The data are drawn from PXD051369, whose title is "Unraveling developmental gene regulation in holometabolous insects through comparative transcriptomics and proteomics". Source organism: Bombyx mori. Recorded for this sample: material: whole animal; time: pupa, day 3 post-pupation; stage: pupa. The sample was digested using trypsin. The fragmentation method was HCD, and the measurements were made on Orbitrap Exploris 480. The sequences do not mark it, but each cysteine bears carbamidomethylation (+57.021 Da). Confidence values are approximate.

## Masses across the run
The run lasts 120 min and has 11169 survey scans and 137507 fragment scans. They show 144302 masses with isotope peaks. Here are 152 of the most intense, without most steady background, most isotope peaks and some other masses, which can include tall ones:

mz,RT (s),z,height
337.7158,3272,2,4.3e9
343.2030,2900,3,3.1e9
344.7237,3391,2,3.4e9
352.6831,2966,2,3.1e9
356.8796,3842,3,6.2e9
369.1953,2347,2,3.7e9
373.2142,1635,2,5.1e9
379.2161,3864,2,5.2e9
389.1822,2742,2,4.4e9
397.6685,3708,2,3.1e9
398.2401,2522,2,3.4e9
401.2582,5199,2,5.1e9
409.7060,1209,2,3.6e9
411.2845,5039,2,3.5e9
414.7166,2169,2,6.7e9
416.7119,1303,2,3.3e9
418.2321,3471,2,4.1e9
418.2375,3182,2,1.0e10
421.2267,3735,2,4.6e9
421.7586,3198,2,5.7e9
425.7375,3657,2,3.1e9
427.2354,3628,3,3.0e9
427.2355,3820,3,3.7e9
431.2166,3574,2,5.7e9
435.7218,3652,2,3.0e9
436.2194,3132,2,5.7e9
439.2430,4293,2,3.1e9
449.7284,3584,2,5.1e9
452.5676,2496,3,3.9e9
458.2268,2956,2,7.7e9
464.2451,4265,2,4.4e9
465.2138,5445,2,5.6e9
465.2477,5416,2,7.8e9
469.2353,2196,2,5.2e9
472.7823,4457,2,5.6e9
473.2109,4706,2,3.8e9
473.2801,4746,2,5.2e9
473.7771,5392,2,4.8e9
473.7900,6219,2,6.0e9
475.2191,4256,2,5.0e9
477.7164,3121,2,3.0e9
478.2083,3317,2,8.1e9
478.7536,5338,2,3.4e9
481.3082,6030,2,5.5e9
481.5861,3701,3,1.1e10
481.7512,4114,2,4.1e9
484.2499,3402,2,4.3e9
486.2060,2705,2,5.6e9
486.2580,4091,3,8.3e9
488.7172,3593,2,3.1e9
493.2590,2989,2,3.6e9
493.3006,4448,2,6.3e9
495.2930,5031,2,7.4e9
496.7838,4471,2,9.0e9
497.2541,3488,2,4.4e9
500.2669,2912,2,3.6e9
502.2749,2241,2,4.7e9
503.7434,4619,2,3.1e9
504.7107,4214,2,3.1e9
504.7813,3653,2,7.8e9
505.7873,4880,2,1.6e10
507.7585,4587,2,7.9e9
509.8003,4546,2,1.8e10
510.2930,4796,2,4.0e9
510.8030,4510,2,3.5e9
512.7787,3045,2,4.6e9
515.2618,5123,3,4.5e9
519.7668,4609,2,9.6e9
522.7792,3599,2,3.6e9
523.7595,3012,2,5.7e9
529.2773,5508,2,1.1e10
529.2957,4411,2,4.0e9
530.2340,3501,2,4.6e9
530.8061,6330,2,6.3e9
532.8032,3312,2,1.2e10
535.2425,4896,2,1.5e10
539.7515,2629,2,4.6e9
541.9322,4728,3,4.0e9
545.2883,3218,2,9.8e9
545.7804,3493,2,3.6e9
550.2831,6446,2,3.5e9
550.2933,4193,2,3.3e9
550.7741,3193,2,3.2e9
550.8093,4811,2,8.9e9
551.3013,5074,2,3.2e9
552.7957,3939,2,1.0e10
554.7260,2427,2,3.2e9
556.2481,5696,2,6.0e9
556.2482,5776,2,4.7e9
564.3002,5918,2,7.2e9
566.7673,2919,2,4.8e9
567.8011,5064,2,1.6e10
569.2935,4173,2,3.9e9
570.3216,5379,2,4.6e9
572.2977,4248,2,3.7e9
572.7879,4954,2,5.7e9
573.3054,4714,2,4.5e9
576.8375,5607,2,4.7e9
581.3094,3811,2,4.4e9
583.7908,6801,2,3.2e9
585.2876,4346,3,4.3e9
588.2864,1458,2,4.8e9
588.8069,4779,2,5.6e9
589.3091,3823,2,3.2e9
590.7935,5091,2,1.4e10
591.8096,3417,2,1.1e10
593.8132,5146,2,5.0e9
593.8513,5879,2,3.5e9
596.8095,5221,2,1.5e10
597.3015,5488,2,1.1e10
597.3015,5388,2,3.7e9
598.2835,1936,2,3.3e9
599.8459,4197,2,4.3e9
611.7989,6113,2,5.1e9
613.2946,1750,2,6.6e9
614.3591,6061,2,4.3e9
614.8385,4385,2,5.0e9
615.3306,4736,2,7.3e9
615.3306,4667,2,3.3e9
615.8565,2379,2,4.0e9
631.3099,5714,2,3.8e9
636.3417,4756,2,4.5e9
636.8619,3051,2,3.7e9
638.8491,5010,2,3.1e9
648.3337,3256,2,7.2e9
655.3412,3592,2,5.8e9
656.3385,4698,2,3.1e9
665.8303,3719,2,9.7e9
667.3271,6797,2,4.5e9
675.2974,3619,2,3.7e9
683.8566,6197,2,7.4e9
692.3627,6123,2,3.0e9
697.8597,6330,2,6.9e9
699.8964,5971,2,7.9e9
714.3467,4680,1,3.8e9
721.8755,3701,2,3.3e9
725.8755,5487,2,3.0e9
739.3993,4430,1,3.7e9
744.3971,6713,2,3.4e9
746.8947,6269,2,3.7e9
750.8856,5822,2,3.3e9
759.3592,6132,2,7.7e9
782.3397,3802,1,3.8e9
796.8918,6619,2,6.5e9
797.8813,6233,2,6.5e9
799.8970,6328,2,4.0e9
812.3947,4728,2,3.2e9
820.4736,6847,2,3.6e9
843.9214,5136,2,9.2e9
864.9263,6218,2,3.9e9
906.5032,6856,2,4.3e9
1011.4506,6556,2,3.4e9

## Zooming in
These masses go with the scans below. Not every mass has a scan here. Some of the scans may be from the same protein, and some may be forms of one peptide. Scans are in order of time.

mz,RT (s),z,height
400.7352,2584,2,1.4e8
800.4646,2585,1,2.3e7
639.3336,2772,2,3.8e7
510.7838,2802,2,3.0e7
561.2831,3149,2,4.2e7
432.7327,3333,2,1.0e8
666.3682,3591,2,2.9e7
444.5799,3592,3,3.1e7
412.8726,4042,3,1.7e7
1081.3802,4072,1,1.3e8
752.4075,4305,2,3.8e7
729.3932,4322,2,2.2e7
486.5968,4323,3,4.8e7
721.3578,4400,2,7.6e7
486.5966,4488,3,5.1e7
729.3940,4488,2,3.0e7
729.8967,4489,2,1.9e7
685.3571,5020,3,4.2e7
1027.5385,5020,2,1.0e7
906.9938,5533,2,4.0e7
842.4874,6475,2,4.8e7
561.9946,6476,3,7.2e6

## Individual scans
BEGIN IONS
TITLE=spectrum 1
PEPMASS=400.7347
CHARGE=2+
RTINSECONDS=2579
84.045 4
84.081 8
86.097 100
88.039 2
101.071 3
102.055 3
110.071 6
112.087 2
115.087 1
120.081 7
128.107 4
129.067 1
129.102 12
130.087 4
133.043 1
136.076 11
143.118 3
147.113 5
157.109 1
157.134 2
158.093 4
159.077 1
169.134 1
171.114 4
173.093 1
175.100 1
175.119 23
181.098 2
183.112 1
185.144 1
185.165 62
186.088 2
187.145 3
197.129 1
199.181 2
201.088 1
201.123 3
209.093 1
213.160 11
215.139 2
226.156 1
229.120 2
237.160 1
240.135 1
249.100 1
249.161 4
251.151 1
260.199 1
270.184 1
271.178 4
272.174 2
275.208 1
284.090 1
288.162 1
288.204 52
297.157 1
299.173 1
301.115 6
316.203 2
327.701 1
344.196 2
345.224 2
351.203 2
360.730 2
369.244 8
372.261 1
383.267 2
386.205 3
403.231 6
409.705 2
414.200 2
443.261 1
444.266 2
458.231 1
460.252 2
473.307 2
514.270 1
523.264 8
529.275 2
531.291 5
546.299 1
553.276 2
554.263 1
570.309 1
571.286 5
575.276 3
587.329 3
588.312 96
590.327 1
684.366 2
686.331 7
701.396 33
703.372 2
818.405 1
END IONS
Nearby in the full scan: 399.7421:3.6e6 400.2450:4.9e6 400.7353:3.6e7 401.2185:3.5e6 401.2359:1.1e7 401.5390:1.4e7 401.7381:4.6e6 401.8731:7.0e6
Interpretation: VLGQDLR
How sure: 0.99
From: Glyoxylate reductase/hydroxypyruvate reductase (A0A8R1WG92)
Fragment matches: 86.097 imm. L/I | 588.312 y5 | 185.165 a2 | 288.204 y2 | 701.396 y6 | 175.119 y1 | 213.160 b2 | 403.231 y3 | 301.115 int. GQD | 531.291 y4 | 571.286 y5-NH3 | 158.093 y1-NH3 | 84.045 imm. Q-NH3 | 171.114 int. LG | 271.178 y2-NH3 | 101.071 imm. Q | 143.118 int. LG-CO | 386.205 y3-NH3 | 201.123 int. DL-CO | 186.088 int. GQ | 112.087 imm. R-NH3 | 229.120 int. DL | 684.366 y6-NH3 | 351.203 y6++ | 88.039 imm. D | 414.200 int. LGQD | 157.109 y1-H2O | 299.173 int. LGQ | 270.184 b3

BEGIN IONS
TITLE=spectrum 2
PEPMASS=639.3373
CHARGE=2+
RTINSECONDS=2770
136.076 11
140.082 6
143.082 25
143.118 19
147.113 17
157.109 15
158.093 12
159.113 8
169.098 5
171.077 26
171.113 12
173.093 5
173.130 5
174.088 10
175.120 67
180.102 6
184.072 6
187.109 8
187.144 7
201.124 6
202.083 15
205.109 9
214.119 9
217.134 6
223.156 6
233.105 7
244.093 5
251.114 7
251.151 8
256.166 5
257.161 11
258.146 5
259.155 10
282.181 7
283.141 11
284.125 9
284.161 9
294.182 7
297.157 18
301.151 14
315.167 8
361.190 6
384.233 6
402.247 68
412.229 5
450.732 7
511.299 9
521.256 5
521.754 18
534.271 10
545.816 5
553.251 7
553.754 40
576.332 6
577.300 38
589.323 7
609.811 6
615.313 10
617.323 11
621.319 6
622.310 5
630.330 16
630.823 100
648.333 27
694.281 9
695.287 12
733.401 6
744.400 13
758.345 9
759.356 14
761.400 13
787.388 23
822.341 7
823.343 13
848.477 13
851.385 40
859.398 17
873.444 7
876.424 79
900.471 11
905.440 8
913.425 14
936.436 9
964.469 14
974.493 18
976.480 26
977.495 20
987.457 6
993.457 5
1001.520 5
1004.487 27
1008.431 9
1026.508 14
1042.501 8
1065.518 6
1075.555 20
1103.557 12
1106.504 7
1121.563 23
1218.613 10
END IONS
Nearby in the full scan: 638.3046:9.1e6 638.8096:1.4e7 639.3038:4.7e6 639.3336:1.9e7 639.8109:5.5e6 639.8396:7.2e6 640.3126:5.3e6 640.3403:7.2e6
Interpretation: RFTENLDQVR
How sure: 0.99
From: Glyoxylate reductase/hydroxypyruvate reductase (A0A8R1WG92)
Fragment matches: 630.823 parent-NH3++ | 876.424 b7 | 402.247 y3 | 175.120 y1 | 1004.487 b8 | 1121.563 y9 | 1075.555 a9 | 974.493 y8 | 859.398 b7-NH3 | 630.330 parent-H2O++ | 157.109 y1-H2O | 744.400 y6 | 761.400 b6 | 158.093 y1-NH3 | 1103.557 b9 | 257.161 y2-NH3 | 534.271 b4 | 873.444 y7 | 987.457 b8-NH3 | 733.401 a6
Probably mixed in: AAATIGEEM(ox)IEK/2 at m/z 639.82, with 143.082 b2 | 147.113 y1 | 214.119 b3 | 315.167 b4 | 851.385 y7 | 964.469 y8 | 1065.518 y9

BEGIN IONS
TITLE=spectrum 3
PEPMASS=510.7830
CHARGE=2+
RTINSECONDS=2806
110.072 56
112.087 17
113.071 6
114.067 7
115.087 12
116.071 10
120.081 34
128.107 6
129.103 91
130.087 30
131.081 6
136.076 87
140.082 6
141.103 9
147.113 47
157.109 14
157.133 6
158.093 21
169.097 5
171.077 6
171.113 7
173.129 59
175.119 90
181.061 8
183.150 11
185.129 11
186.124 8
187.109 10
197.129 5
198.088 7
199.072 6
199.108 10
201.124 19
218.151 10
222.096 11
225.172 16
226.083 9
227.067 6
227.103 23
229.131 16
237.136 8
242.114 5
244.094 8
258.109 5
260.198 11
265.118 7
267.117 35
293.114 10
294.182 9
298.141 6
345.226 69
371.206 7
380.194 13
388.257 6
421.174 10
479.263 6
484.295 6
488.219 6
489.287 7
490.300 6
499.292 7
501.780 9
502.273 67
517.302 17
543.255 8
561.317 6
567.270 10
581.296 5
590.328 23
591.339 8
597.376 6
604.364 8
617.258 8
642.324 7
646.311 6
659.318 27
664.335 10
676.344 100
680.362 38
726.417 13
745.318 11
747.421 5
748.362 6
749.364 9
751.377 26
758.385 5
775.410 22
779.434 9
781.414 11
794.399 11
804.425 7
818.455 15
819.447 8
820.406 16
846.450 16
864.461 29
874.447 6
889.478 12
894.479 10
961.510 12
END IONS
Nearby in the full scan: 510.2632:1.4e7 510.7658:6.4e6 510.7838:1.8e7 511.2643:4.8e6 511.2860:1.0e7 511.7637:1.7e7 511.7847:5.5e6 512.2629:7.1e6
Interpretation: RLSGFDVAR
How sure: 0.99
From: Glyoxylate reductase/hydroxypyruvate reductase (A0A8R1WG92)
Fragment matches: 676.344 b6 | 175.119 y1 | 345.226 y3 | 502.273 parent-NH3++ | 120.081 imm. F | 864.461 y8 | 659.318 b6-NH3 | 751.377 y7 | 775.410 b7 | 158.093 y1-NH3 | 112.087 imm. R-NH3 | 229.131 y2-NH3 | 846.450 b8 | 818.455 a8 | 157.109 y1-H2O | 501.780 parent-H2O++ | 561.317 b5 | 758.385 b7-NH3 | 747.421 a7

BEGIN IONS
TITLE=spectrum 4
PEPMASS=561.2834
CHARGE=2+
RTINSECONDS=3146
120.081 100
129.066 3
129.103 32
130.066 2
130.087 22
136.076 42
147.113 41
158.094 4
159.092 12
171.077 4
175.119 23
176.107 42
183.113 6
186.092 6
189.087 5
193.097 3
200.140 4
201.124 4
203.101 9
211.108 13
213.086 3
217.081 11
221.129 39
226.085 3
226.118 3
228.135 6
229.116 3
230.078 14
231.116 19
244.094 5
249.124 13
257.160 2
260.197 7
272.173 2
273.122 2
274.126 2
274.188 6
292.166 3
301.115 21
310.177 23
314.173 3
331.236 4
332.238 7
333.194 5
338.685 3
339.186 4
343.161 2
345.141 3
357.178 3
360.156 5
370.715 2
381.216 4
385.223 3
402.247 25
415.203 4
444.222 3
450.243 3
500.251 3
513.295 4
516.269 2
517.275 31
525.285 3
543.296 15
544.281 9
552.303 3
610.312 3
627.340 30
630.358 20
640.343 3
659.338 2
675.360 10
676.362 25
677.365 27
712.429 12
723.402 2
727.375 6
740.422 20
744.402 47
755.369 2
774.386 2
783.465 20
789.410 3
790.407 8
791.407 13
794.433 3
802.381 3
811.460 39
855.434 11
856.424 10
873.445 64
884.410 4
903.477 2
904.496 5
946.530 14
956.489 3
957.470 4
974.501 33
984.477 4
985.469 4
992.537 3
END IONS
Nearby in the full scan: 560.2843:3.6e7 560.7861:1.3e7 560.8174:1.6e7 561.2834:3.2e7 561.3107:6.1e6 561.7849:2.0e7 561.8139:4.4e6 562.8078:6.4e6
Compared with scan 2, the neutral mass is about 156.11 Da lighter. Recurring here: scan 2's y1, y3, y6, y7 and y8.
Interpretation: FTENLDQVR
How sure: 0.99
From: Glyoxylate reductase/hydroxypyruvate reductase (A0A8R1WG92)
Fragment matches: 120.081 imm. F | 873.445 y7 | 744.402 y6 | 221.129 a2 | 974.501 y8 | 517.275 y4 | 402.247 y3 | 175.119 y1 | 630.358 y5 | 231.116 b2-H2O | 249.124 b2 | 855.434 y7-H2O | 856.424 y7-NH3 | 274.188 y2 | 727.375 y6-NH3 | 360.156 b3-H2O | 957.470 y8-NH3 | 158.094 y1-NH3 | 385.223 y3-NH3 | 345.141 int. TEN | 357.178 int. ENL | 956.489 y8-H2O | 500.251 y4-NH3 | 343.161 int. NLD | 257.160 y2-NH3

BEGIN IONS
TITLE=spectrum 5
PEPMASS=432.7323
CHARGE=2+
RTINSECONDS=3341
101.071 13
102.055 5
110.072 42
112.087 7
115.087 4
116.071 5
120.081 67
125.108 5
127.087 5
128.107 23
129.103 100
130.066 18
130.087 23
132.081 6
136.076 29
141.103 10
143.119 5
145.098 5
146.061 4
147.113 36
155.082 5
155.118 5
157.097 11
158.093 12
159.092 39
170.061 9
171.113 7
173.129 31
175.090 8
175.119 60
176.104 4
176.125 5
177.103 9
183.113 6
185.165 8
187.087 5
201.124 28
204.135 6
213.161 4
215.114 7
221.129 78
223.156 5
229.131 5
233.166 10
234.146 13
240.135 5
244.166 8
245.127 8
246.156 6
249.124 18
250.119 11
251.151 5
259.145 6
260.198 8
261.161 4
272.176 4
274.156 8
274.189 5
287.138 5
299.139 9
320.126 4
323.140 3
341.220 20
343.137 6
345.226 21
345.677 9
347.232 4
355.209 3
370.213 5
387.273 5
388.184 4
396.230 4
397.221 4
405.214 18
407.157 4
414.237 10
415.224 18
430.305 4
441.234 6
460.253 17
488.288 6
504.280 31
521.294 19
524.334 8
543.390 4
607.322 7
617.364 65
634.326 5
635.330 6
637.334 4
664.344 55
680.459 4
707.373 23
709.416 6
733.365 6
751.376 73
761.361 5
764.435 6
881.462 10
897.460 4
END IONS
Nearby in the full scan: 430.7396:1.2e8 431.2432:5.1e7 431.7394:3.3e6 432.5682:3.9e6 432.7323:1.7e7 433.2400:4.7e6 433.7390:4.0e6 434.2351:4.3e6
Against scan 3, this peptide measures about 156.10 Da lighter. Recurring here: that scan's y1, y3 and y7. Moved by the same mass: that scan's b5 to 405.214 (b4 here).
Interpretation: LSGFDVAR
How sure: 0.99
From: Glyoxylate reductase/hydroxypyruvate reductase (A0A8R1WG92)
Fragment matches: 751.376 y7 | 120.081 imm. F | 175.119 y1 | 664.344 y6 | 173.129 a2 | 201.124 b2 | 345.226 y3 | 405.214 b4 | 460.253 y4 | 158.093 y1-NH3 | 607.322 y5 | 112.087 imm. R-NH3 | 733.365 y7-H2O | 183.113 b2-H2O | 246.156 y2 | 229.131 y2-NH3 | 240.135 b3-H2O | 176.125 y1 M+1 | 320.126 int. GFD | 407.157 int. SGFD

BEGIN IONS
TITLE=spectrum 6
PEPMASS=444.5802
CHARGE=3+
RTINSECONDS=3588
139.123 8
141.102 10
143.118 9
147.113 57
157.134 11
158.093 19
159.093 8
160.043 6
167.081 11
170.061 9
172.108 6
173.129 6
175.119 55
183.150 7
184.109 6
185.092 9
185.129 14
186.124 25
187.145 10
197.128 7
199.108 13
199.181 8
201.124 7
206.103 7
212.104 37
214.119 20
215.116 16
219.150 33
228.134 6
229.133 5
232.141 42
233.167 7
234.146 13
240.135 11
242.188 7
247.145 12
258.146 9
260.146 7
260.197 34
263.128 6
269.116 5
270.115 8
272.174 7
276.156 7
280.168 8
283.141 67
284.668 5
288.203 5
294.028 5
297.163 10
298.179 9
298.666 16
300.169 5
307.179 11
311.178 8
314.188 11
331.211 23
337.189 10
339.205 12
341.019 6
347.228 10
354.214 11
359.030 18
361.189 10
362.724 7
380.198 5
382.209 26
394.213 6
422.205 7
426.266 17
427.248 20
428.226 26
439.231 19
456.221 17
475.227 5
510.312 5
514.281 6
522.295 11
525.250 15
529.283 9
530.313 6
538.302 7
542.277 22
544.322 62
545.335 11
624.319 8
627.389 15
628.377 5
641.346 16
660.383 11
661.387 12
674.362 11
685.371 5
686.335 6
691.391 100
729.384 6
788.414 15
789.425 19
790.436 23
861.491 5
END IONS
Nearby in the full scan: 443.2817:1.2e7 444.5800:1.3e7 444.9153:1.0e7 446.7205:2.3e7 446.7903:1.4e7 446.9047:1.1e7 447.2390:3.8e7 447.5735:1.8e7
Interpretation: MKPNAVFVNVGR
How sure: 0.99
From: Glyoxylate reductase/hydroxypyruvate reductase (A0A8R1WG92)
Fragment matches: 691.391 y6 | 283.141 int. PNA | 544.322 y5 | 175.119 y1 | 232.141 y2 | 428.226 y4-NH3 | 382.209 int. PNAV | 331.211 y3 | 542.277 b5 | 158.093 y1-NH3 | 215.116 y2-NH3 | 641.346 b6 | 788.414 b7 | 525.250 b5-NH3 | 674.362 y6-NH3 | 361.189 int. FVN | 624.319 b6-NH3 | 260.146 b2 | 514.281 a5 | 263.128 b5-NH3++ | 861.491 y8

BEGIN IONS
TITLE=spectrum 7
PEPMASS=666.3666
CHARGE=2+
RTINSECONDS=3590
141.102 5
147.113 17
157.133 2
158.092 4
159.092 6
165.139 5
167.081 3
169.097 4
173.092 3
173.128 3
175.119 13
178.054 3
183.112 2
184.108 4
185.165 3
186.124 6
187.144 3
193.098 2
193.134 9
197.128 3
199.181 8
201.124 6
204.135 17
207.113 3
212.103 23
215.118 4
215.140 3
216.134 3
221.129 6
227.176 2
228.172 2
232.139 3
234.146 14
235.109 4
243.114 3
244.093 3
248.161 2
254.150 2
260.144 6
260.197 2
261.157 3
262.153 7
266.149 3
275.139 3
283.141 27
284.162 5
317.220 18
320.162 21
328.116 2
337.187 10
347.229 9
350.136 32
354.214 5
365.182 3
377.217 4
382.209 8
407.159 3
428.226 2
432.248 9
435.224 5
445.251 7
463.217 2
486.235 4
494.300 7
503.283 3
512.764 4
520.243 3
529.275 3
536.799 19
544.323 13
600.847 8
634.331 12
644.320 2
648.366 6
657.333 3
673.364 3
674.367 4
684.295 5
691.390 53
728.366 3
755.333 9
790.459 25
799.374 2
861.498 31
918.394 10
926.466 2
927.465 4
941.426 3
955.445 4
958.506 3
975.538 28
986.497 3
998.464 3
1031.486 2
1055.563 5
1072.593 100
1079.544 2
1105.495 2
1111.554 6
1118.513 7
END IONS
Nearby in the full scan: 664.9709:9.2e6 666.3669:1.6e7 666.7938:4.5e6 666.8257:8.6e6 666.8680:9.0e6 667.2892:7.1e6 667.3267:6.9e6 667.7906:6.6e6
Same neutral mass as scan 6, in a different charge state and at about the same time. Recurring here: scan 6's b2, y1, y2, y5, y6 and y8.
Interpretation: MKPNAVFVNVGR
How sure: 0.99
From: Glyoxylate reductase/hydroxypyruvate reductase (A0A8R1WG92)
Fragment matches: 1072.593 y10 | 691.390 y6 | 861.498 y8 | 975.538 y9 | 283.141 int. PNA | 790.459 y7 | 212.103 int. PN | 536.799 y10++ | 175.119 y1 | 544.323 y5 | 382.209 int. PNAV | 600.847 y11++ | 445.251 y4 | 260.144 b2 | 1055.563 y10-NH3 | 184.108 int. PN-CO | 674.367 y6-NH3 | 158.092 y1-NH3 | 243.114 b2-NH3 | 232.139 y2 | 529.275 int. PNAVF | 958.506 y9-NH3 | 428.226 y4-NH3
Probably mixed in: LTSLYASYGDSR/2 at m/z 666.83, with 215.140 b2 | 262.153 y2 | 684.295 y6 | 755.333 y7 | 918.394 y8 | 1031.486 y9 | 1118.513 y10

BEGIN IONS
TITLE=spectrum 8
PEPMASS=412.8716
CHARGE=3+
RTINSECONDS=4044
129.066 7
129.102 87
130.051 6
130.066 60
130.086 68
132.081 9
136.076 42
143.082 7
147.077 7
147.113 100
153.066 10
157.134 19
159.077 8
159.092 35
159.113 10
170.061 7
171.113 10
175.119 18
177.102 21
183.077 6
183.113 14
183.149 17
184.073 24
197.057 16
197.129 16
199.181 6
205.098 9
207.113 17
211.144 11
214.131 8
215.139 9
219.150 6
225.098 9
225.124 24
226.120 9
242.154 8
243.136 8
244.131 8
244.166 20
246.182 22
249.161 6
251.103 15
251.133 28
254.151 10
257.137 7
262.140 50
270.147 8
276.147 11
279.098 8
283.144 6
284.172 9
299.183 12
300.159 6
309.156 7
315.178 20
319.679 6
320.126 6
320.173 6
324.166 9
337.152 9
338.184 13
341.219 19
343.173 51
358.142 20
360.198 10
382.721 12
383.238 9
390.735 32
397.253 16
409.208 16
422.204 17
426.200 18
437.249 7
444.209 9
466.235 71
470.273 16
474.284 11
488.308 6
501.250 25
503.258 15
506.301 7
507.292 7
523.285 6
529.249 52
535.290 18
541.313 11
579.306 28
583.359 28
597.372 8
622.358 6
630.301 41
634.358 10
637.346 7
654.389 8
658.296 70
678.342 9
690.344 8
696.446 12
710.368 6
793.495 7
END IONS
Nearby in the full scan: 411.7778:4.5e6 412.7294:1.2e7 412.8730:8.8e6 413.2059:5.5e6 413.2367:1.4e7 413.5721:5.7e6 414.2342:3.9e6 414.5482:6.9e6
Interpretation: RGEWEIGFDK
How sure: 0.99
From: Glyoxylate reductase/hydroxypyruvate reductase (A0A8R1WG92)
Fragment matches: 147.113 y1 | 129.102 y1-H2O | 466.235 y4 | 658.296 b5 | 130.086 y1-NH3 | 529.249 b4 | 343.173 b3 | 262.140 y2 | 630.301 a5 | 159.092 imm. W | 579.306 y5 | 315.178 a3 | 409.208 y3 | 244.131 y2-H2O | 214.131 b2 | 690.344 y6-H2O | 320.126 int. GFD

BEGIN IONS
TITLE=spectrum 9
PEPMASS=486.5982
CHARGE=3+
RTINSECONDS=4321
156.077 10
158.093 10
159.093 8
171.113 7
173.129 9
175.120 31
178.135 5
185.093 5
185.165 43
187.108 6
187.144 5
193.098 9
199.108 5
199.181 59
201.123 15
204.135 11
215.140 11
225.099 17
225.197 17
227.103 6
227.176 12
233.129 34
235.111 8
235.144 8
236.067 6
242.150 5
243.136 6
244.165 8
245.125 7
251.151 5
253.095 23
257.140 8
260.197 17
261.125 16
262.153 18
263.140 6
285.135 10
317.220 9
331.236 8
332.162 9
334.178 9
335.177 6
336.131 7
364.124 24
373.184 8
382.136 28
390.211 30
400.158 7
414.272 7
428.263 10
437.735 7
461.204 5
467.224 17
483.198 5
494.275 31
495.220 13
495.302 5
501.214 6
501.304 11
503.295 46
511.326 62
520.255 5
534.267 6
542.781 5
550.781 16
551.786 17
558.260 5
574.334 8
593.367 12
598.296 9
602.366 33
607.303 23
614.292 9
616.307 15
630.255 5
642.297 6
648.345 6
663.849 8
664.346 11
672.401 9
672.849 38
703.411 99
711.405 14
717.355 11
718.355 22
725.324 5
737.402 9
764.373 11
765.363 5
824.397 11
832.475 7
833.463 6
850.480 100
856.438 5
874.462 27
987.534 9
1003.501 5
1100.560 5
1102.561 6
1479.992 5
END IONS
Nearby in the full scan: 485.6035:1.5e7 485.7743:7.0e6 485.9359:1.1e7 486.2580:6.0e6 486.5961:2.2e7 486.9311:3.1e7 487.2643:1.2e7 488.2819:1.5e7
Interpretation: LLEDHFTVLQSR
How sure: 0.99
From: Glyoxylate reductase/hydroxypyruvate reductase (A0A8R1WG92)
Fragment matches: 850.480 y7 | 703.411 y6 | 199.181 a2 | 503.295 y4 | 672.849 y11++ | 602.366 y5 | 494.275 y8++ | 175.120 y1 | 390.211 y3 | 382.136 int. EDH | 364.124 int. EDH-H2O | 253.095 int. DH | 607.303 y10-H2O++ | 262.153 y2 | 225.099 int. DH-CO | 551.786 y9++ | 616.307 y10++ | 201.123 int. TV | 495.220 int. LEDH | 227.176 b2 | 215.140 int. LE-CO | 664.346 y11-NH3++ | 285.135 int. HF | 158.093 y1-NH3 | 173.129 int. TV-CO | 987.534 y8 | 257.140 int. HF-CO | 663.849 y11-H2O++ | 373.184 y3-NH3 | 245.125 y2-NH3 | 832.475 y7-H2O | 1102.561 y9 | 243.136 int. LE | 501.214 int. DHFT | 833.463 y7-NH3 | 242.150 int. LQ | 542.781 y9-H2O++
Probably mixed in: KTVTAM(ox)DVVYALK/3 at m/z 485.60, with 260.197 y2 | 331.236 y3 | 501.304 b5 | 593.367 y5 | 648.345 b6

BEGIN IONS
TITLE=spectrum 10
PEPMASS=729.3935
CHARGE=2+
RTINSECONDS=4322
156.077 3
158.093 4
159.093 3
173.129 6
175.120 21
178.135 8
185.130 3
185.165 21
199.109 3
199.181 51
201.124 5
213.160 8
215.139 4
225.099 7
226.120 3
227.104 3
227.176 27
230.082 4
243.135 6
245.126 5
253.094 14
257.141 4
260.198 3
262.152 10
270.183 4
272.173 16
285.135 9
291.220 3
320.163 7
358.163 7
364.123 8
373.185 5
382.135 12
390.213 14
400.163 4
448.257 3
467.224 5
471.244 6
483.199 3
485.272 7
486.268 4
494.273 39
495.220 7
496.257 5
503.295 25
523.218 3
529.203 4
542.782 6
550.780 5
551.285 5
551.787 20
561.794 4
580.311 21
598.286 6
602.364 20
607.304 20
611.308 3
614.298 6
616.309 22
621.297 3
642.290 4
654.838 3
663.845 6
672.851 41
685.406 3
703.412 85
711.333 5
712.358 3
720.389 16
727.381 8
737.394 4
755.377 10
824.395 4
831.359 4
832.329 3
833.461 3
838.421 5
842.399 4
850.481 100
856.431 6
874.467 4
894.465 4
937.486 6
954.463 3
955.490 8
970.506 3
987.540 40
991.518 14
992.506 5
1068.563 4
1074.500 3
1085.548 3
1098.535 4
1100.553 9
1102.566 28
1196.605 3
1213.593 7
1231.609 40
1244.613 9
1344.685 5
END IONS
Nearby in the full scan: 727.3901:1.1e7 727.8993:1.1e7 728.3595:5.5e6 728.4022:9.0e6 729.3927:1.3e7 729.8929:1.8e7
Same neutral mass as scan 9, at another charge and at about the same time. Shared peaks include scan 9's y6, y7, y8, y8++, y9, y9++, y10++ and y11++.
Interpretation: LLEDHFTVLQSR
How sure: 0.99
From: Glyoxylate reductase/hydroxypyruvate reductase (A0A8R1WG92)
Fragment matches: 850.481 y7 | 703.412 y6 | 199.181 a2 | 672.851 y11++ | 987.540 y8 | 1231.609 y10 | 494.273 y8++ | 1102.566 y9 | 227.176 b2 | 503.295 y4 | 616.309 y10++ | 175.120 y1 | 185.165 int. VL-CO | 602.364 y5 | 551.787 y9++ | 607.304 y10-H2O++ | 720.389 parent-H2O++ | 253.094 int. DH | 390.213 y3 | 382.135 int. EDH | 262.152 y2 | 755.377 b6 | 285.135 int. HF | 955.490 b8 | 213.160 int. VL | 727.381 a6 | 225.099 int. DH-CO | 495.220 int. LEDH | 358.163 int. LED | 1213.593 y10-H2O | 485.272 y8-H2O++ | 856.431 b7 | 663.845 y11-H2O++ | 937.486 b8-H2O | 471.244 b4 | 542.782 y9-H2O++ | 243.135 int. LE | 173.129 int. TV-CO | 1344.685 y11 | 245.126 y2-NH3 | 201.124 int. TV | 373.185 y3-NH3 | 158.093 y1-NH3 | 400.163 int. DHF | 486.268 y4-NH3 | 257.141 int. HF-CO | 529.203 int. EDHF | 215.139 int. LE-CO | 833.461 y7-NH3 | 685.406 y6-H2O | 1085.548 y9-NH3 | 970.506 y8-NH3

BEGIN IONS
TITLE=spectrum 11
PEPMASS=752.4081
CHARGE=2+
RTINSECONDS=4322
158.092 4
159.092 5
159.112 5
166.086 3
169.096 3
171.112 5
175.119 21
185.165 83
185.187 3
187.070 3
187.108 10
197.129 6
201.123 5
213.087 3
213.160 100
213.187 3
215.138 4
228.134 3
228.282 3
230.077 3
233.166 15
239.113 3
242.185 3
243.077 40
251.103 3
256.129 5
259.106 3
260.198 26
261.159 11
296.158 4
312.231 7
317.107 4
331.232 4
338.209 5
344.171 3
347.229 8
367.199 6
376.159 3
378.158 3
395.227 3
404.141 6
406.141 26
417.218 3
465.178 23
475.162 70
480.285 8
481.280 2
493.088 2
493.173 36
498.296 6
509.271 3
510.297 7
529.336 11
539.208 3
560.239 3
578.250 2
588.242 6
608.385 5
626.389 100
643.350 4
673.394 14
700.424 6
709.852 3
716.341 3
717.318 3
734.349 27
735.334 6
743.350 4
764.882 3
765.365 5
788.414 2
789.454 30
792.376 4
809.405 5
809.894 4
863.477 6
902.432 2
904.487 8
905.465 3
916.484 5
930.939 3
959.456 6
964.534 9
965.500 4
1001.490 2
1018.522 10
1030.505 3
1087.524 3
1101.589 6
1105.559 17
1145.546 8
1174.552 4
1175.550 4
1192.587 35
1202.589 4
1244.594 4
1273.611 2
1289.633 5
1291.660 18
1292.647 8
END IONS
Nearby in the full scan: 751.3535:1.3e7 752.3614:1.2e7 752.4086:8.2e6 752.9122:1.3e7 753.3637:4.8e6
Interpretation: VLVSSNDYPPTALK
How sure: 0.99
From: Glyoxylate reductase/hydroxypyruvate reductase (A0A8R1WG92)
Fragment matches: 213.160 b2 | 626.389 y6 | 185.165 a2 | 1192.587 y11 | 789.454 y7 | 260.198 y2 | 1291.660 y12 | 1105.559 y10 | 529.336 y5 | 1018.522 y9 | 187.108 int. VS | 904.487 y8 | 480.285 int. PPTAL | 312.231 b3 | 367.199 int. PPTA | 404.141 int. SSND | 608.385 y6-H2O | 159.112 int. VS-CO | 1175.550 y11-NH3 | 331.232 y3 | 317.107 int. SND | 242.185 y2-H2O | 395.227 y7++ | 169.096 int. VS-H2O | 230.077 int. ND | 1001.490 y9-NH3

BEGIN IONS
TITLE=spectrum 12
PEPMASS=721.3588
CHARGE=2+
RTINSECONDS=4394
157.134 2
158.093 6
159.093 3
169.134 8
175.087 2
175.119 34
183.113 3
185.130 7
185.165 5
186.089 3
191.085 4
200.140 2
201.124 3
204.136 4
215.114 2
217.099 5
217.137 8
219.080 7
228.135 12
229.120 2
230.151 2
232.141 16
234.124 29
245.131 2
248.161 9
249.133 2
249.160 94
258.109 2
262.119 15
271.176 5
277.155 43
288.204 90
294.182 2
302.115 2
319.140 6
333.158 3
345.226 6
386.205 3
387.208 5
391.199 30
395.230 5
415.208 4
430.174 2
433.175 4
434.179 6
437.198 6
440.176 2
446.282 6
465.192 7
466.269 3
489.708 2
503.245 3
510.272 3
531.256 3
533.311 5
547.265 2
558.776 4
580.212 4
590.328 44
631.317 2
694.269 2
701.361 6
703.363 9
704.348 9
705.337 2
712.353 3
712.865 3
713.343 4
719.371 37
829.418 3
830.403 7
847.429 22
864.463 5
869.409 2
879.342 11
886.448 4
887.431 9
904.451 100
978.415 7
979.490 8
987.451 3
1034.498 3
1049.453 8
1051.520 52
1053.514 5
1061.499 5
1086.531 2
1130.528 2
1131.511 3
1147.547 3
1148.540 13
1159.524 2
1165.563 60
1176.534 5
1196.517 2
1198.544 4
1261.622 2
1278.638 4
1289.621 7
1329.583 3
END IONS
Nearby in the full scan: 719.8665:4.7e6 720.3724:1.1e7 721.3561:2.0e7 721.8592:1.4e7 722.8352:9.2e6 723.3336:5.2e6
Interpretation: YLNFGQEGSTLGR
How sure: 0.99
From: Glyoxylate reductase/hydroxypyruvate reductase (A0A8R1WG92)
Fragment matches: 904.451 y9 | 249.160 a2 | 1165.563 y11 | 1051.520 y10 | 590.328 y6 | 277.155 b2 | 719.371 y7 | 175.119 y1 | 391.199 b3 | 234.124 int. NF-CO | 847.429 y8 | 232.141 y2 | 262.119 int. NF | 1148.540 y11-NH3 | 228.135 int. LN | 887.431 y9-NH3 | 830.403 y8-NH3 | 158.093 y1-NH3 | 701.361 y7-H2O | 345.226 y3 | 319.140 int. NFG | 886.448 y9-H2O | 415.208 y8-H2O++ | 1278.638 y12 | 712.353 parent-H2O++ | 186.089 int. GQ | 1034.498 y10-NH3 | 333.158 int. FGQ | 1147.547 y11-H2O | 829.418 y8-H2O | 258.109 int. QE | 705.337 b6-H2O | 215.114 y2-NH3 | 631.317 y12-NH3++ | 200.140 int. LN-CO | 1261.622 y12-NH3

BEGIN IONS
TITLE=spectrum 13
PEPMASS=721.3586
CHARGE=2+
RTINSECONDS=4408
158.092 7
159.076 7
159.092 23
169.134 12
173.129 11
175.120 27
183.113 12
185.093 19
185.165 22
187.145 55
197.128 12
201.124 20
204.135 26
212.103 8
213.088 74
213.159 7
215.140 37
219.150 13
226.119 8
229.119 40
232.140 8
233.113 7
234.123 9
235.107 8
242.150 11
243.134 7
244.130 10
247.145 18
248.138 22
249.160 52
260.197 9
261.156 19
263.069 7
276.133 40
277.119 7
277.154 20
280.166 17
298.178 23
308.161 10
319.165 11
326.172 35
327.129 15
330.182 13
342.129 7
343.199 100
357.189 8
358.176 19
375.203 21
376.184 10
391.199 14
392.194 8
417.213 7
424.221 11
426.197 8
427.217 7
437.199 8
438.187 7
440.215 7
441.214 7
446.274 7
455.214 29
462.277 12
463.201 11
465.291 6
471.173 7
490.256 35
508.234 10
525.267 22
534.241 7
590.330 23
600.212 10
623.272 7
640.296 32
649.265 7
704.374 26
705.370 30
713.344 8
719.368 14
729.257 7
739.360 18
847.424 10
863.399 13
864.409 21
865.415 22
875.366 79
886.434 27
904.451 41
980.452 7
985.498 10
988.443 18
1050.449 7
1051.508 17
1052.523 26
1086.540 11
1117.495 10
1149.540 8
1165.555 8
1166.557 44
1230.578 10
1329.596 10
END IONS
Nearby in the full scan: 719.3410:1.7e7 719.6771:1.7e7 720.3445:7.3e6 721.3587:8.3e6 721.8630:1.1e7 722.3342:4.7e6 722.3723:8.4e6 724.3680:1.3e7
Same precursor as scan 12 and at about the same time. Shared peaks include that scan's y1, y2, y6, y7, y8, y9, y10 and y11.
Interpretation: YLNFGQEGSTLGR
How sure: 0.99
From: Glyoxylate reductase/hydroxypyruvate reductase (A0A8R1WG92)
Fragment matches: 249.160 a2 | 904.451 y9 | 175.120 y1 | 886.434 y9-H2O | 590.330 y6 | 277.154 b2 | 1051.508 y10 | 391.199 b3 | 719.368 y7 | 424.221 y8++ | 847.424 y8 | 232.140 y2 | 1165.555 y11 | 446.274 y4 | 158.092 y1-NH3

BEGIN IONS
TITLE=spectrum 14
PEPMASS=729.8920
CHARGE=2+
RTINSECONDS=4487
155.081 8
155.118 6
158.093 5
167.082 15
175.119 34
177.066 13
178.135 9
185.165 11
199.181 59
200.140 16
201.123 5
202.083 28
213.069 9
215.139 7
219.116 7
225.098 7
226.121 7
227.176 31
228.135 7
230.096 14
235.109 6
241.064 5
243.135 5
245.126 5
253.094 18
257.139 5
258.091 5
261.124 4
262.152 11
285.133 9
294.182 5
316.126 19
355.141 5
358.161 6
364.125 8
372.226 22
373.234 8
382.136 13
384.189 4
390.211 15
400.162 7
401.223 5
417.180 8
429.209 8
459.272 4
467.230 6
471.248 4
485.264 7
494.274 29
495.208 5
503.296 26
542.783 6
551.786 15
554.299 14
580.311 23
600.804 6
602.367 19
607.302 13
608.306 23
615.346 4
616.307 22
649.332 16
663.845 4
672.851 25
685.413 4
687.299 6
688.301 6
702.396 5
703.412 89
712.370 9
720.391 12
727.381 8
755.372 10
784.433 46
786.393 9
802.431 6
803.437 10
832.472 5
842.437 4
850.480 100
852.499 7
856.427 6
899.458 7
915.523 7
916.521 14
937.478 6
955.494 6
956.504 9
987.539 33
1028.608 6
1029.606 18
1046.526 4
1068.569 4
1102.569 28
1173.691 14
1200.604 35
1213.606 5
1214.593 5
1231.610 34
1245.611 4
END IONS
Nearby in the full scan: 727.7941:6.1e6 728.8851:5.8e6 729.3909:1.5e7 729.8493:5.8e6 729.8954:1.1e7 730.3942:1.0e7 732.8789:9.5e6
Interpretation: LLEDHFTVLQSR via the M+1 peak
How sure: 0.99
From: Glyoxylate reductase/hydroxypyruvate reductase (A0A8R1WG92)
Fragment matches: 850.480 y7 | 703.412 y6 | 199.181 a2 | 175.119 y1 | 1231.610 y10 | 987.539 y8 | 227.176 b2 | 494.274 y8++ | 1102.569 y9 | 503.296 y4 | 672.851 y11++ | 608.306 b5 | 580.311 a5 | 616.307 y10++ | 602.367 y5 | 253.094 int. DH | 551.786 y9++ | 390.211 y3 | 607.302 y10-H2O++ | 382.136 int. EDH | 720.391 parent-H2O++ | 262.152 y2 | 755.372 b6 | 285.133 int. HF | 956.504 b8 M+1 | 727.381 a6 | 364.125 int. EDH-H2O | 485.264 y8-H2O++ | 225.098 int. DH-CO | 215.139 int. LE-CO | 400.162 int. DHF | 856.427 b7 | 955.494 b8 | 358.161 int. LED | 542.783 y9-H2O++ | 937.478 b8-H2O | 245.126 y2-NH3 | 257.139 int. HF-CO | 201.123 int. TV | 1214.593 y10-NH3 | 832.472 y7-H2O | 243.135 int. LE | 158.093 y1-NH3 | 1213.606 y10-H2O | 1068.569 b9 | 663.845 y11-H2O++ | 471.248 b4

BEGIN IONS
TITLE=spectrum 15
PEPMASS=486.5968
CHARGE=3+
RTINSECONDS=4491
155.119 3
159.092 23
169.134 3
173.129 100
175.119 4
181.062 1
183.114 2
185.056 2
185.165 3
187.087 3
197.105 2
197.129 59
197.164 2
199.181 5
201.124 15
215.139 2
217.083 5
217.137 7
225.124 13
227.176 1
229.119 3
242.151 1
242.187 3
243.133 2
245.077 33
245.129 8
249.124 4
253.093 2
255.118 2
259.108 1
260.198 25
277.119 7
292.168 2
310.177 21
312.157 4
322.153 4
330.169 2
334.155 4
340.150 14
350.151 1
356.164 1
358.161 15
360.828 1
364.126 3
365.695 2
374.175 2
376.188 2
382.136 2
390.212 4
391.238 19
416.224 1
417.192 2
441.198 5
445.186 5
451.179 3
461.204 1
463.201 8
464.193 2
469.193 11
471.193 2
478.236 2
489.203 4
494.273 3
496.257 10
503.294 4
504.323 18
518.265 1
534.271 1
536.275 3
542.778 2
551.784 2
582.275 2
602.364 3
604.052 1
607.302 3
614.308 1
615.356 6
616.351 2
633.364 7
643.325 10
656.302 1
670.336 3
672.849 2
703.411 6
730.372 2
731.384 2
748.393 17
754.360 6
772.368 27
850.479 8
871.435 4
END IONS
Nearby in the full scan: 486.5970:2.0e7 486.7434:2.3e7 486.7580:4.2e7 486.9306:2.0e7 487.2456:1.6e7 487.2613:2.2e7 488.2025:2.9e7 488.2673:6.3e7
Same neutral mass as scan 10, at another charge, but 3 min later. The peaks in common include scan 10's y3, y4, y5, y6, y7, y8++, y9++ and y11++.
Interpretation: LLEDHFTVLQSR
How sure: 0.90
From: Glyoxylate reductase/hydroxypyruvate reductase (A0A8R1WG92)
Fragment matches: 850.479 y7 | 703.411 y6 | 199.181 a2 | 503.294 y4 | 390.212 y3 | 175.119 y1 | 607.302 y10-H2O++ | 494.273 y8++ | 602.364 y5 | 672.849 y11++ | 551.784 y9++ | 542.778 y9-H2O++ | 227.176 b2
Probably mixed in: TVEFWYK/2 at m/z 486.75, with 201.124 b2 | 310.177 y2 | 330.169 b3 | 496.257 y3 | 643.325 y4 | 772.368 y5 | 871.435 y6

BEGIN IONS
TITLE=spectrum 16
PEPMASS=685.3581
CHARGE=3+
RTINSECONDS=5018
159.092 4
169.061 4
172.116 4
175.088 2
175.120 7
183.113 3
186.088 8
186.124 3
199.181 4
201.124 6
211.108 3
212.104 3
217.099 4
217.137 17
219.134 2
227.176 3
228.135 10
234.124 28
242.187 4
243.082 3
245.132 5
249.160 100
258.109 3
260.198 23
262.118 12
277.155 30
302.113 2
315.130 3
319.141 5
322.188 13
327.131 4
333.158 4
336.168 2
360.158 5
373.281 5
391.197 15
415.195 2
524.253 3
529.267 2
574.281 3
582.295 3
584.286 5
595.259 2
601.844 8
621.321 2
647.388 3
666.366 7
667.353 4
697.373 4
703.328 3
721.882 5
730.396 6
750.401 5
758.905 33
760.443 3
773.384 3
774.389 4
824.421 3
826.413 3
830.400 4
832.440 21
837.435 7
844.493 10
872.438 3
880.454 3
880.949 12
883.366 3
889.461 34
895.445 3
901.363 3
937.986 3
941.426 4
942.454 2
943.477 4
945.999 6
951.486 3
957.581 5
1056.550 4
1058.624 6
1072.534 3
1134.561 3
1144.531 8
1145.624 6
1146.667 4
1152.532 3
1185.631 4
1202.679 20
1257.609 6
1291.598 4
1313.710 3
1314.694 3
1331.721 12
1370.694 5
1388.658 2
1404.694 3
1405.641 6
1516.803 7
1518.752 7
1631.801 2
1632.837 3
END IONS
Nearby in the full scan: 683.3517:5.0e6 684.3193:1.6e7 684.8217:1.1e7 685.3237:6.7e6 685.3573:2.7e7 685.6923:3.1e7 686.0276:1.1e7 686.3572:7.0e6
Relative to scan 12, this peptide measures about 612.35 Da heavier. Recurring here: scan 12's b2 and b3. Shifted by that mass: scan 12's y2 to 844.493 (y7 here), y3 to 957.581 (y8 here), y6 to 1202.679 (y11 here), y7 to 1331.721 (y12 here), y9 to 1516.803 (y14 here).
Interpretation: YLNFGQEGSTLGREEILK
How sure: 0.99
From: Glyoxylate reductase/hydroxypyruvate reductase (A0A8R1WG92)
Fragment matches: 249.160 a2 | 889.461 y16++ | 758.905 y14++ | 277.155 b2 | 234.124 int. NF-CO | 260.198 y2 | 832.440 y15++ | 1202.679 y11 | 391.197 b3 | 1331.721 y12 | 880.949 y16-NH3++ | 262.118 int. NF | 228.135 int. LN | 844.493 y7 | 601.844 y11++ | 186.088 int. GQ | 666.366 y12++ | 1516.803 y14 | 730.396 y13++ | 1058.624 y9 | 945.999 y17++ | 957.581 y8 | 319.141 int. NFG | 373.281 y3 | 721.882 y13-NH3++ | 242.187 y2-H2O | 199.181 int. IL-CO | 333.158 int. FGQ | 227.176 int. IL | 315.130 int. GQE | 1313.710 y12-H2O | 1314.694 y12-NH3 | 880.454 y16-H2O++ | 258.109 int. QE | 415.195 int. REE

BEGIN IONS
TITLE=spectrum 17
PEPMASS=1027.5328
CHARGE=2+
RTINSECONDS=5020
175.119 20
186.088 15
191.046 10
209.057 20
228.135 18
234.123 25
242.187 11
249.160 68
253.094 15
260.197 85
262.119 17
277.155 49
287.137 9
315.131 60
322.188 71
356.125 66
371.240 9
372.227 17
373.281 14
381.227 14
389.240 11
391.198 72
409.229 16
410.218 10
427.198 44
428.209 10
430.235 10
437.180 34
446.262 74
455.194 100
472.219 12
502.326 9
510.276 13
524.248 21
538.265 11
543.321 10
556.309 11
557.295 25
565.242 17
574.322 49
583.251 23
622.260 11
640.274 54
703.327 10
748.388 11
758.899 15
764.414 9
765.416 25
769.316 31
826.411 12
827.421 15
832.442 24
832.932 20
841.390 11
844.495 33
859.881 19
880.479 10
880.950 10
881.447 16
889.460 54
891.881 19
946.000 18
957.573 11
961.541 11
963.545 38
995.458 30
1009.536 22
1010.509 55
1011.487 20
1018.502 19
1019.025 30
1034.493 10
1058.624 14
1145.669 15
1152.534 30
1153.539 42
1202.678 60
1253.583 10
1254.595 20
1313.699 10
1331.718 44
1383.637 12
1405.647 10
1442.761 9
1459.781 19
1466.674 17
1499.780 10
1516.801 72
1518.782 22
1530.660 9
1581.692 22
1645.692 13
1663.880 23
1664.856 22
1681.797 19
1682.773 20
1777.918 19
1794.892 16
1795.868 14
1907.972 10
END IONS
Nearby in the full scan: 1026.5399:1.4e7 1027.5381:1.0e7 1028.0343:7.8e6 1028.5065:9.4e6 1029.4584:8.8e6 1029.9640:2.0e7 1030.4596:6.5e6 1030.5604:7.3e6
The same neutral mass as scan 16, at another charge and at about the same time. The peaks in common include that scan's y9, y11, y12, y14, y14++, y15++, y16++ and y17++.
Interpretation: YLNFGQEGSTLGREEILK
How sure: 0.99
From: Glyoxylate reductase/hydroxypyruvate reductase (A0A8R1WG92)
Fragment matches: 260.197 y2 | 1516.801 y14 | 391.198 b3 | 249.160 a2 | 315.131 int. GQE | 1202.678 y11 | 889.460 y16++ | 277.155 b2 | 1331.718 y12 | 844.495 y7 | 1019.025 parent-NH3++ | 832.442 y15++ | 1663.880 y15 | 1459.781 y13 | 1681.797 b15 | 1777.918 y16 | 946.000 y17++ | 1794.892 b16 | 881.447 y16-NH3++ M+1 | 758.899 y14++ | 1145.669 y10 | 1058.624 y9 | 373.281 y3 | 510.276 a4 | 472.219 int. GREE | 841.390 b15++ | 538.265 b4 | 957.573 y8 | 242.187 y2-H2O | 1313.699 y12-H2O | 1499.780 y14-NH3 | 880.950 y16-NH3++ | 1907.972 b17 | 1442.761 y13-NH3 | 502.326 y4

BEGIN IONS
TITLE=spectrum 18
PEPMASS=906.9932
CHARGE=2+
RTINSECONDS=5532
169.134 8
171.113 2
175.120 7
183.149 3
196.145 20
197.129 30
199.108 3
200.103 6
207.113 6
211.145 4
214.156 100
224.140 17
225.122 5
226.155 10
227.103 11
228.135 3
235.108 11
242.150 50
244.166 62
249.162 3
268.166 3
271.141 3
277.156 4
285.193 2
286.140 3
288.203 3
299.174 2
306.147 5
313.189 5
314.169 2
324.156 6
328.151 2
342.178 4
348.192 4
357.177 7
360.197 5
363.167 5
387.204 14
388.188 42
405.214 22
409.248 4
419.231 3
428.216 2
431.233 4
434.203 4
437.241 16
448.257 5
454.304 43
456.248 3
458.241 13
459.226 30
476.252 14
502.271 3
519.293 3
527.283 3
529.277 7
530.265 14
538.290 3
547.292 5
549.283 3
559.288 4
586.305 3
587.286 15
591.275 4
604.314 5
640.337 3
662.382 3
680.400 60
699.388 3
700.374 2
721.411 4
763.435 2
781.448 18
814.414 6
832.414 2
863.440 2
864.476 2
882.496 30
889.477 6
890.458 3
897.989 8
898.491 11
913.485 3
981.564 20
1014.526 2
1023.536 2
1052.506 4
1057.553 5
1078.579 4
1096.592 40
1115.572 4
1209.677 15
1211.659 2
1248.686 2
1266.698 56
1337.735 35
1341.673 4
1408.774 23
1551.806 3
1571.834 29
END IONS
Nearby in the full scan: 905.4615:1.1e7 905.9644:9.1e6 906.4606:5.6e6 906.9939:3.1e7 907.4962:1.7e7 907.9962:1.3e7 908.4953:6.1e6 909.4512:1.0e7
Interpretation: QIYAAGLDVTTPEPLPK
How sure: 0.99
From: Glyoxylate reductase/hydroxypyruvate reductase (A0A8R1WG92)
Fragment matches: 214.156 a2 | 244.166 y2 | 680.400 y6 | 1266.698 y12 | 242.150 b2 | 454.304 y4 | 388.188 b3-NH3 | 1096.592 y10 | 1337.735 y13 | 882.496 y8 | 459.226 b4-NH3 | 1571.834 y15 | 1408.774 y14 | 405.214 b3 | 981.564 y9 | 781.448 y7 | 224.140 b2-H2O | 437.241 int. PEPL | 1209.677 y11 | 587.286 b6-NH3 | 476.252 b4 | 387.204 b3-H2O | 530.265 b5-NH3 | 458.241 b4-H2O | 235.108 int. YA | 898.491 parent-H2O++ M+1 | 227.103 int. PE | 226.155 y2-H2O | 897.989 parent-H2O++ | 357.177 int. AGLD | 529.277 b5-H2O | 324.156 int. PEP | 200.103 int. AAG | 207.113 int. YA-CO | 814.414 b8-H2O | 448.257 a4 | 363.167 int. YAAG | 604.314 b6 | 225.122 b2-NH3 | 547.292 b5 | 306.147 int. YAA | 313.189 int. AAGL | 1078.579 y10-H2O | 1341.673 b13-H2O | 348.192 int. IYA | 277.156 int. IY | 1115.572 b11-H2O | 211.145 int. PL | 286.140 int. GLD | 183.149 int. PL-CO | 1551.806 b15-H2O | 519.293 a5 | 586.305 b6-H2O | 199.108 int. TP | 913.485 b9-H2O | 699.388 b7-H2O | 249.162 int. IY-CO | 419.231 int. IYAA | 1248.686 y12-H2O | 171.113 int. GL | 1014.526 b10-H2O | 328.151 int. TPE | 700.374 b7-NH3 | 763.435 y7-H2O

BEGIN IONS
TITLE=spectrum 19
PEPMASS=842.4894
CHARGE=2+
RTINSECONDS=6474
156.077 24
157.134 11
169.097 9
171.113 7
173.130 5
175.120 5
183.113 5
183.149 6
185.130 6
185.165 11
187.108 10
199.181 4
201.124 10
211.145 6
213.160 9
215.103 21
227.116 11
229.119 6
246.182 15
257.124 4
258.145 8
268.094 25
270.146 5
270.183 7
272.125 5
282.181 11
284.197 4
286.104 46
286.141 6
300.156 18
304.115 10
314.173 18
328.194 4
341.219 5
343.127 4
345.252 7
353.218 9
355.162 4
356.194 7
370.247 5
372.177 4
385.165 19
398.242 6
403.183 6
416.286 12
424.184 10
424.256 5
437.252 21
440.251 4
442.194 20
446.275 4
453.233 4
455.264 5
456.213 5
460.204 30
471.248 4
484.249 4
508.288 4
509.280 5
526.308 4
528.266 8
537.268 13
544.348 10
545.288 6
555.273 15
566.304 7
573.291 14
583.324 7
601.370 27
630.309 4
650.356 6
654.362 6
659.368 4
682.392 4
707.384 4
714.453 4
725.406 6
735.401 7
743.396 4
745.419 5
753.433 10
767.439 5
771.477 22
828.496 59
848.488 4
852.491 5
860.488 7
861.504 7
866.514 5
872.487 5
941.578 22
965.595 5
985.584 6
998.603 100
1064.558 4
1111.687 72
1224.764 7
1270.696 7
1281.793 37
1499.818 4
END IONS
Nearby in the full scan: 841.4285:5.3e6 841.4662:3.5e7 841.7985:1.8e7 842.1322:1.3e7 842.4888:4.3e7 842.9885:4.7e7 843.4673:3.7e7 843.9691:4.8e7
Interpretation: DSTVGIIGLGGIGQAVVK
How sure: 0.99
From: Glyoxylate reductase/hydroxypyruvate reductase (A0A8R1WG92)
Fragment matches: 998.603 y11 | 1111.687 y12 | 828.496 y9 | 286.104 b3-H2O | 1281.793 y14 | 460.204 b5 | 601.370 y6 | 771.477 y8 | 941.578 y10 | 442.194 b5-H2O | 555.273 b6-H2O | 246.182 y2 | 573.291 b6 | 416.286 y4 | 201.124 int. TV | 304.115 b3 | 544.348 y5 | 258.145 int. TVG | 270.183 int. VGI | 171.113 int. GI | 345.252 y3 | 356.194 int. GIGQ | 1224.764 y13 | 398.242 int. QAVV | 403.183 b4 | 173.130 int. TV-CO | 183.113 int. TV-H2O | 341.219 int. GIIG | 743.396 b8 | 714.453 y7 | 257.124 int. GQA | 284.197 int. GII

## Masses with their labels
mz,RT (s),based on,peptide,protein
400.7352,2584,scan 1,VLGQDLR,Glyoxylate reductase/hydroxypyruvate reductase (A0A8R1WG92)
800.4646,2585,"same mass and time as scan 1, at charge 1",VLGQDLR,Glyoxylate reductase/hydroxypyruvate reductase (A0A8R1WG92)
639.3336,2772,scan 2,RFTENLDQVR,Glyoxylate reductase/hydroxypyruvate reductase (A0A8R1WG92)
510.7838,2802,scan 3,RLSGFDVAR,Glyoxylate reductase/hydroxypyruvate reductase (A0A8R1WG92)
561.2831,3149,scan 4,FTENLDQVR,Glyoxylate reductase/hydroxypyruvate reductase (A0A8R1WG92)
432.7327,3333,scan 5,LSGFDVAR,Glyoxylate reductase/hydroxypyruvate reductase (A0A8R1WG92)
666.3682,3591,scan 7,MKPNAVFVNVGR,Glyoxylate reductase/hydroxypyruvate reductase (A0A8R1WG92)
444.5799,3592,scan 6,MKPNAVFVNVGR,Glyoxylate reductase/hydroxypyruvate reductase (A0A8R1WG92)
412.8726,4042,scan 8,RGEWEIGFDK,Glyoxylate reductase/hydroxypyruvate reductase (A0A8R1WG92)
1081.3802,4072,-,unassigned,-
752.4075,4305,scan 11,VLVSSNDYPPTALK,Glyoxylate reductase/hydroxypyruvate reductase (A0A8R1WG92)
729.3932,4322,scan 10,LLEDHFTVLQSR,Glyoxylate reductase/hydroxypyruvate reductase (A0A8R1WG92)
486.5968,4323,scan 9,LLEDHFTVLQSR,Glyoxylate reductase/hydroxypyruvate reductase (A0A8R1WG92)
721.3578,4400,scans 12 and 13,YLNFGQEGSTLGR,Glyoxylate reductase/hydroxypyruvate reductase (A0A8R1WG92)
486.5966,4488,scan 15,LLEDHFTVLQSR,Glyoxylate reductase/hydroxypyruvate reductase (A0A8R1WG92)
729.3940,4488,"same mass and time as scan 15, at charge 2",LLEDHFTVLQSR,Glyoxylate reductase/hydroxypyruvate reductase (A0A8R1WG92)
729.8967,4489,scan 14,LLEDHFTVLQSR via the M+1 peak,Glyoxylate reductase/hydroxypyruvate reductase (A0A8R1WG92)
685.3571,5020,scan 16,YLNFGQEGSTLGREEILK,Glyoxylate reductase/hydroxypyruvate reductase (A0A8R1WG92)
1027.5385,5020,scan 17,YLNFGQEGSTLGREEILK,Glyoxylate reductase/hydroxypyruvate reductase (A0A8R1WG92)
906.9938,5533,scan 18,QIYAAGLDVTTPEPLPK,Glyoxylate reductase/hydroxypyruvate reductase (A0A8R1WG92)
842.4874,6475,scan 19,DSTVGIIGLGGIGQAVVK,Glyoxylate reductase/hydroxypyruvate reductase (A0A8R1WG92)
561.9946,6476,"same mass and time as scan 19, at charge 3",DSTVGIIGLGGIGQAVVK,Glyoxylate reductase/hydroxypyruvate reductase (A0A8R1WG92)

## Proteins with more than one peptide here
- Scans 1, 2, 3, 4, 5, 6, 7, 8, 9, 10, 11, 12, 13, 14, 15, 16, 17, 18 and 19: 13 peptides of Glyoxylate reductase/hydroxypyruvate reductase (A0A8R1WG92). These scans cover residues 44-87, 165-218, 272-283 and 300-316 of its 366 residues.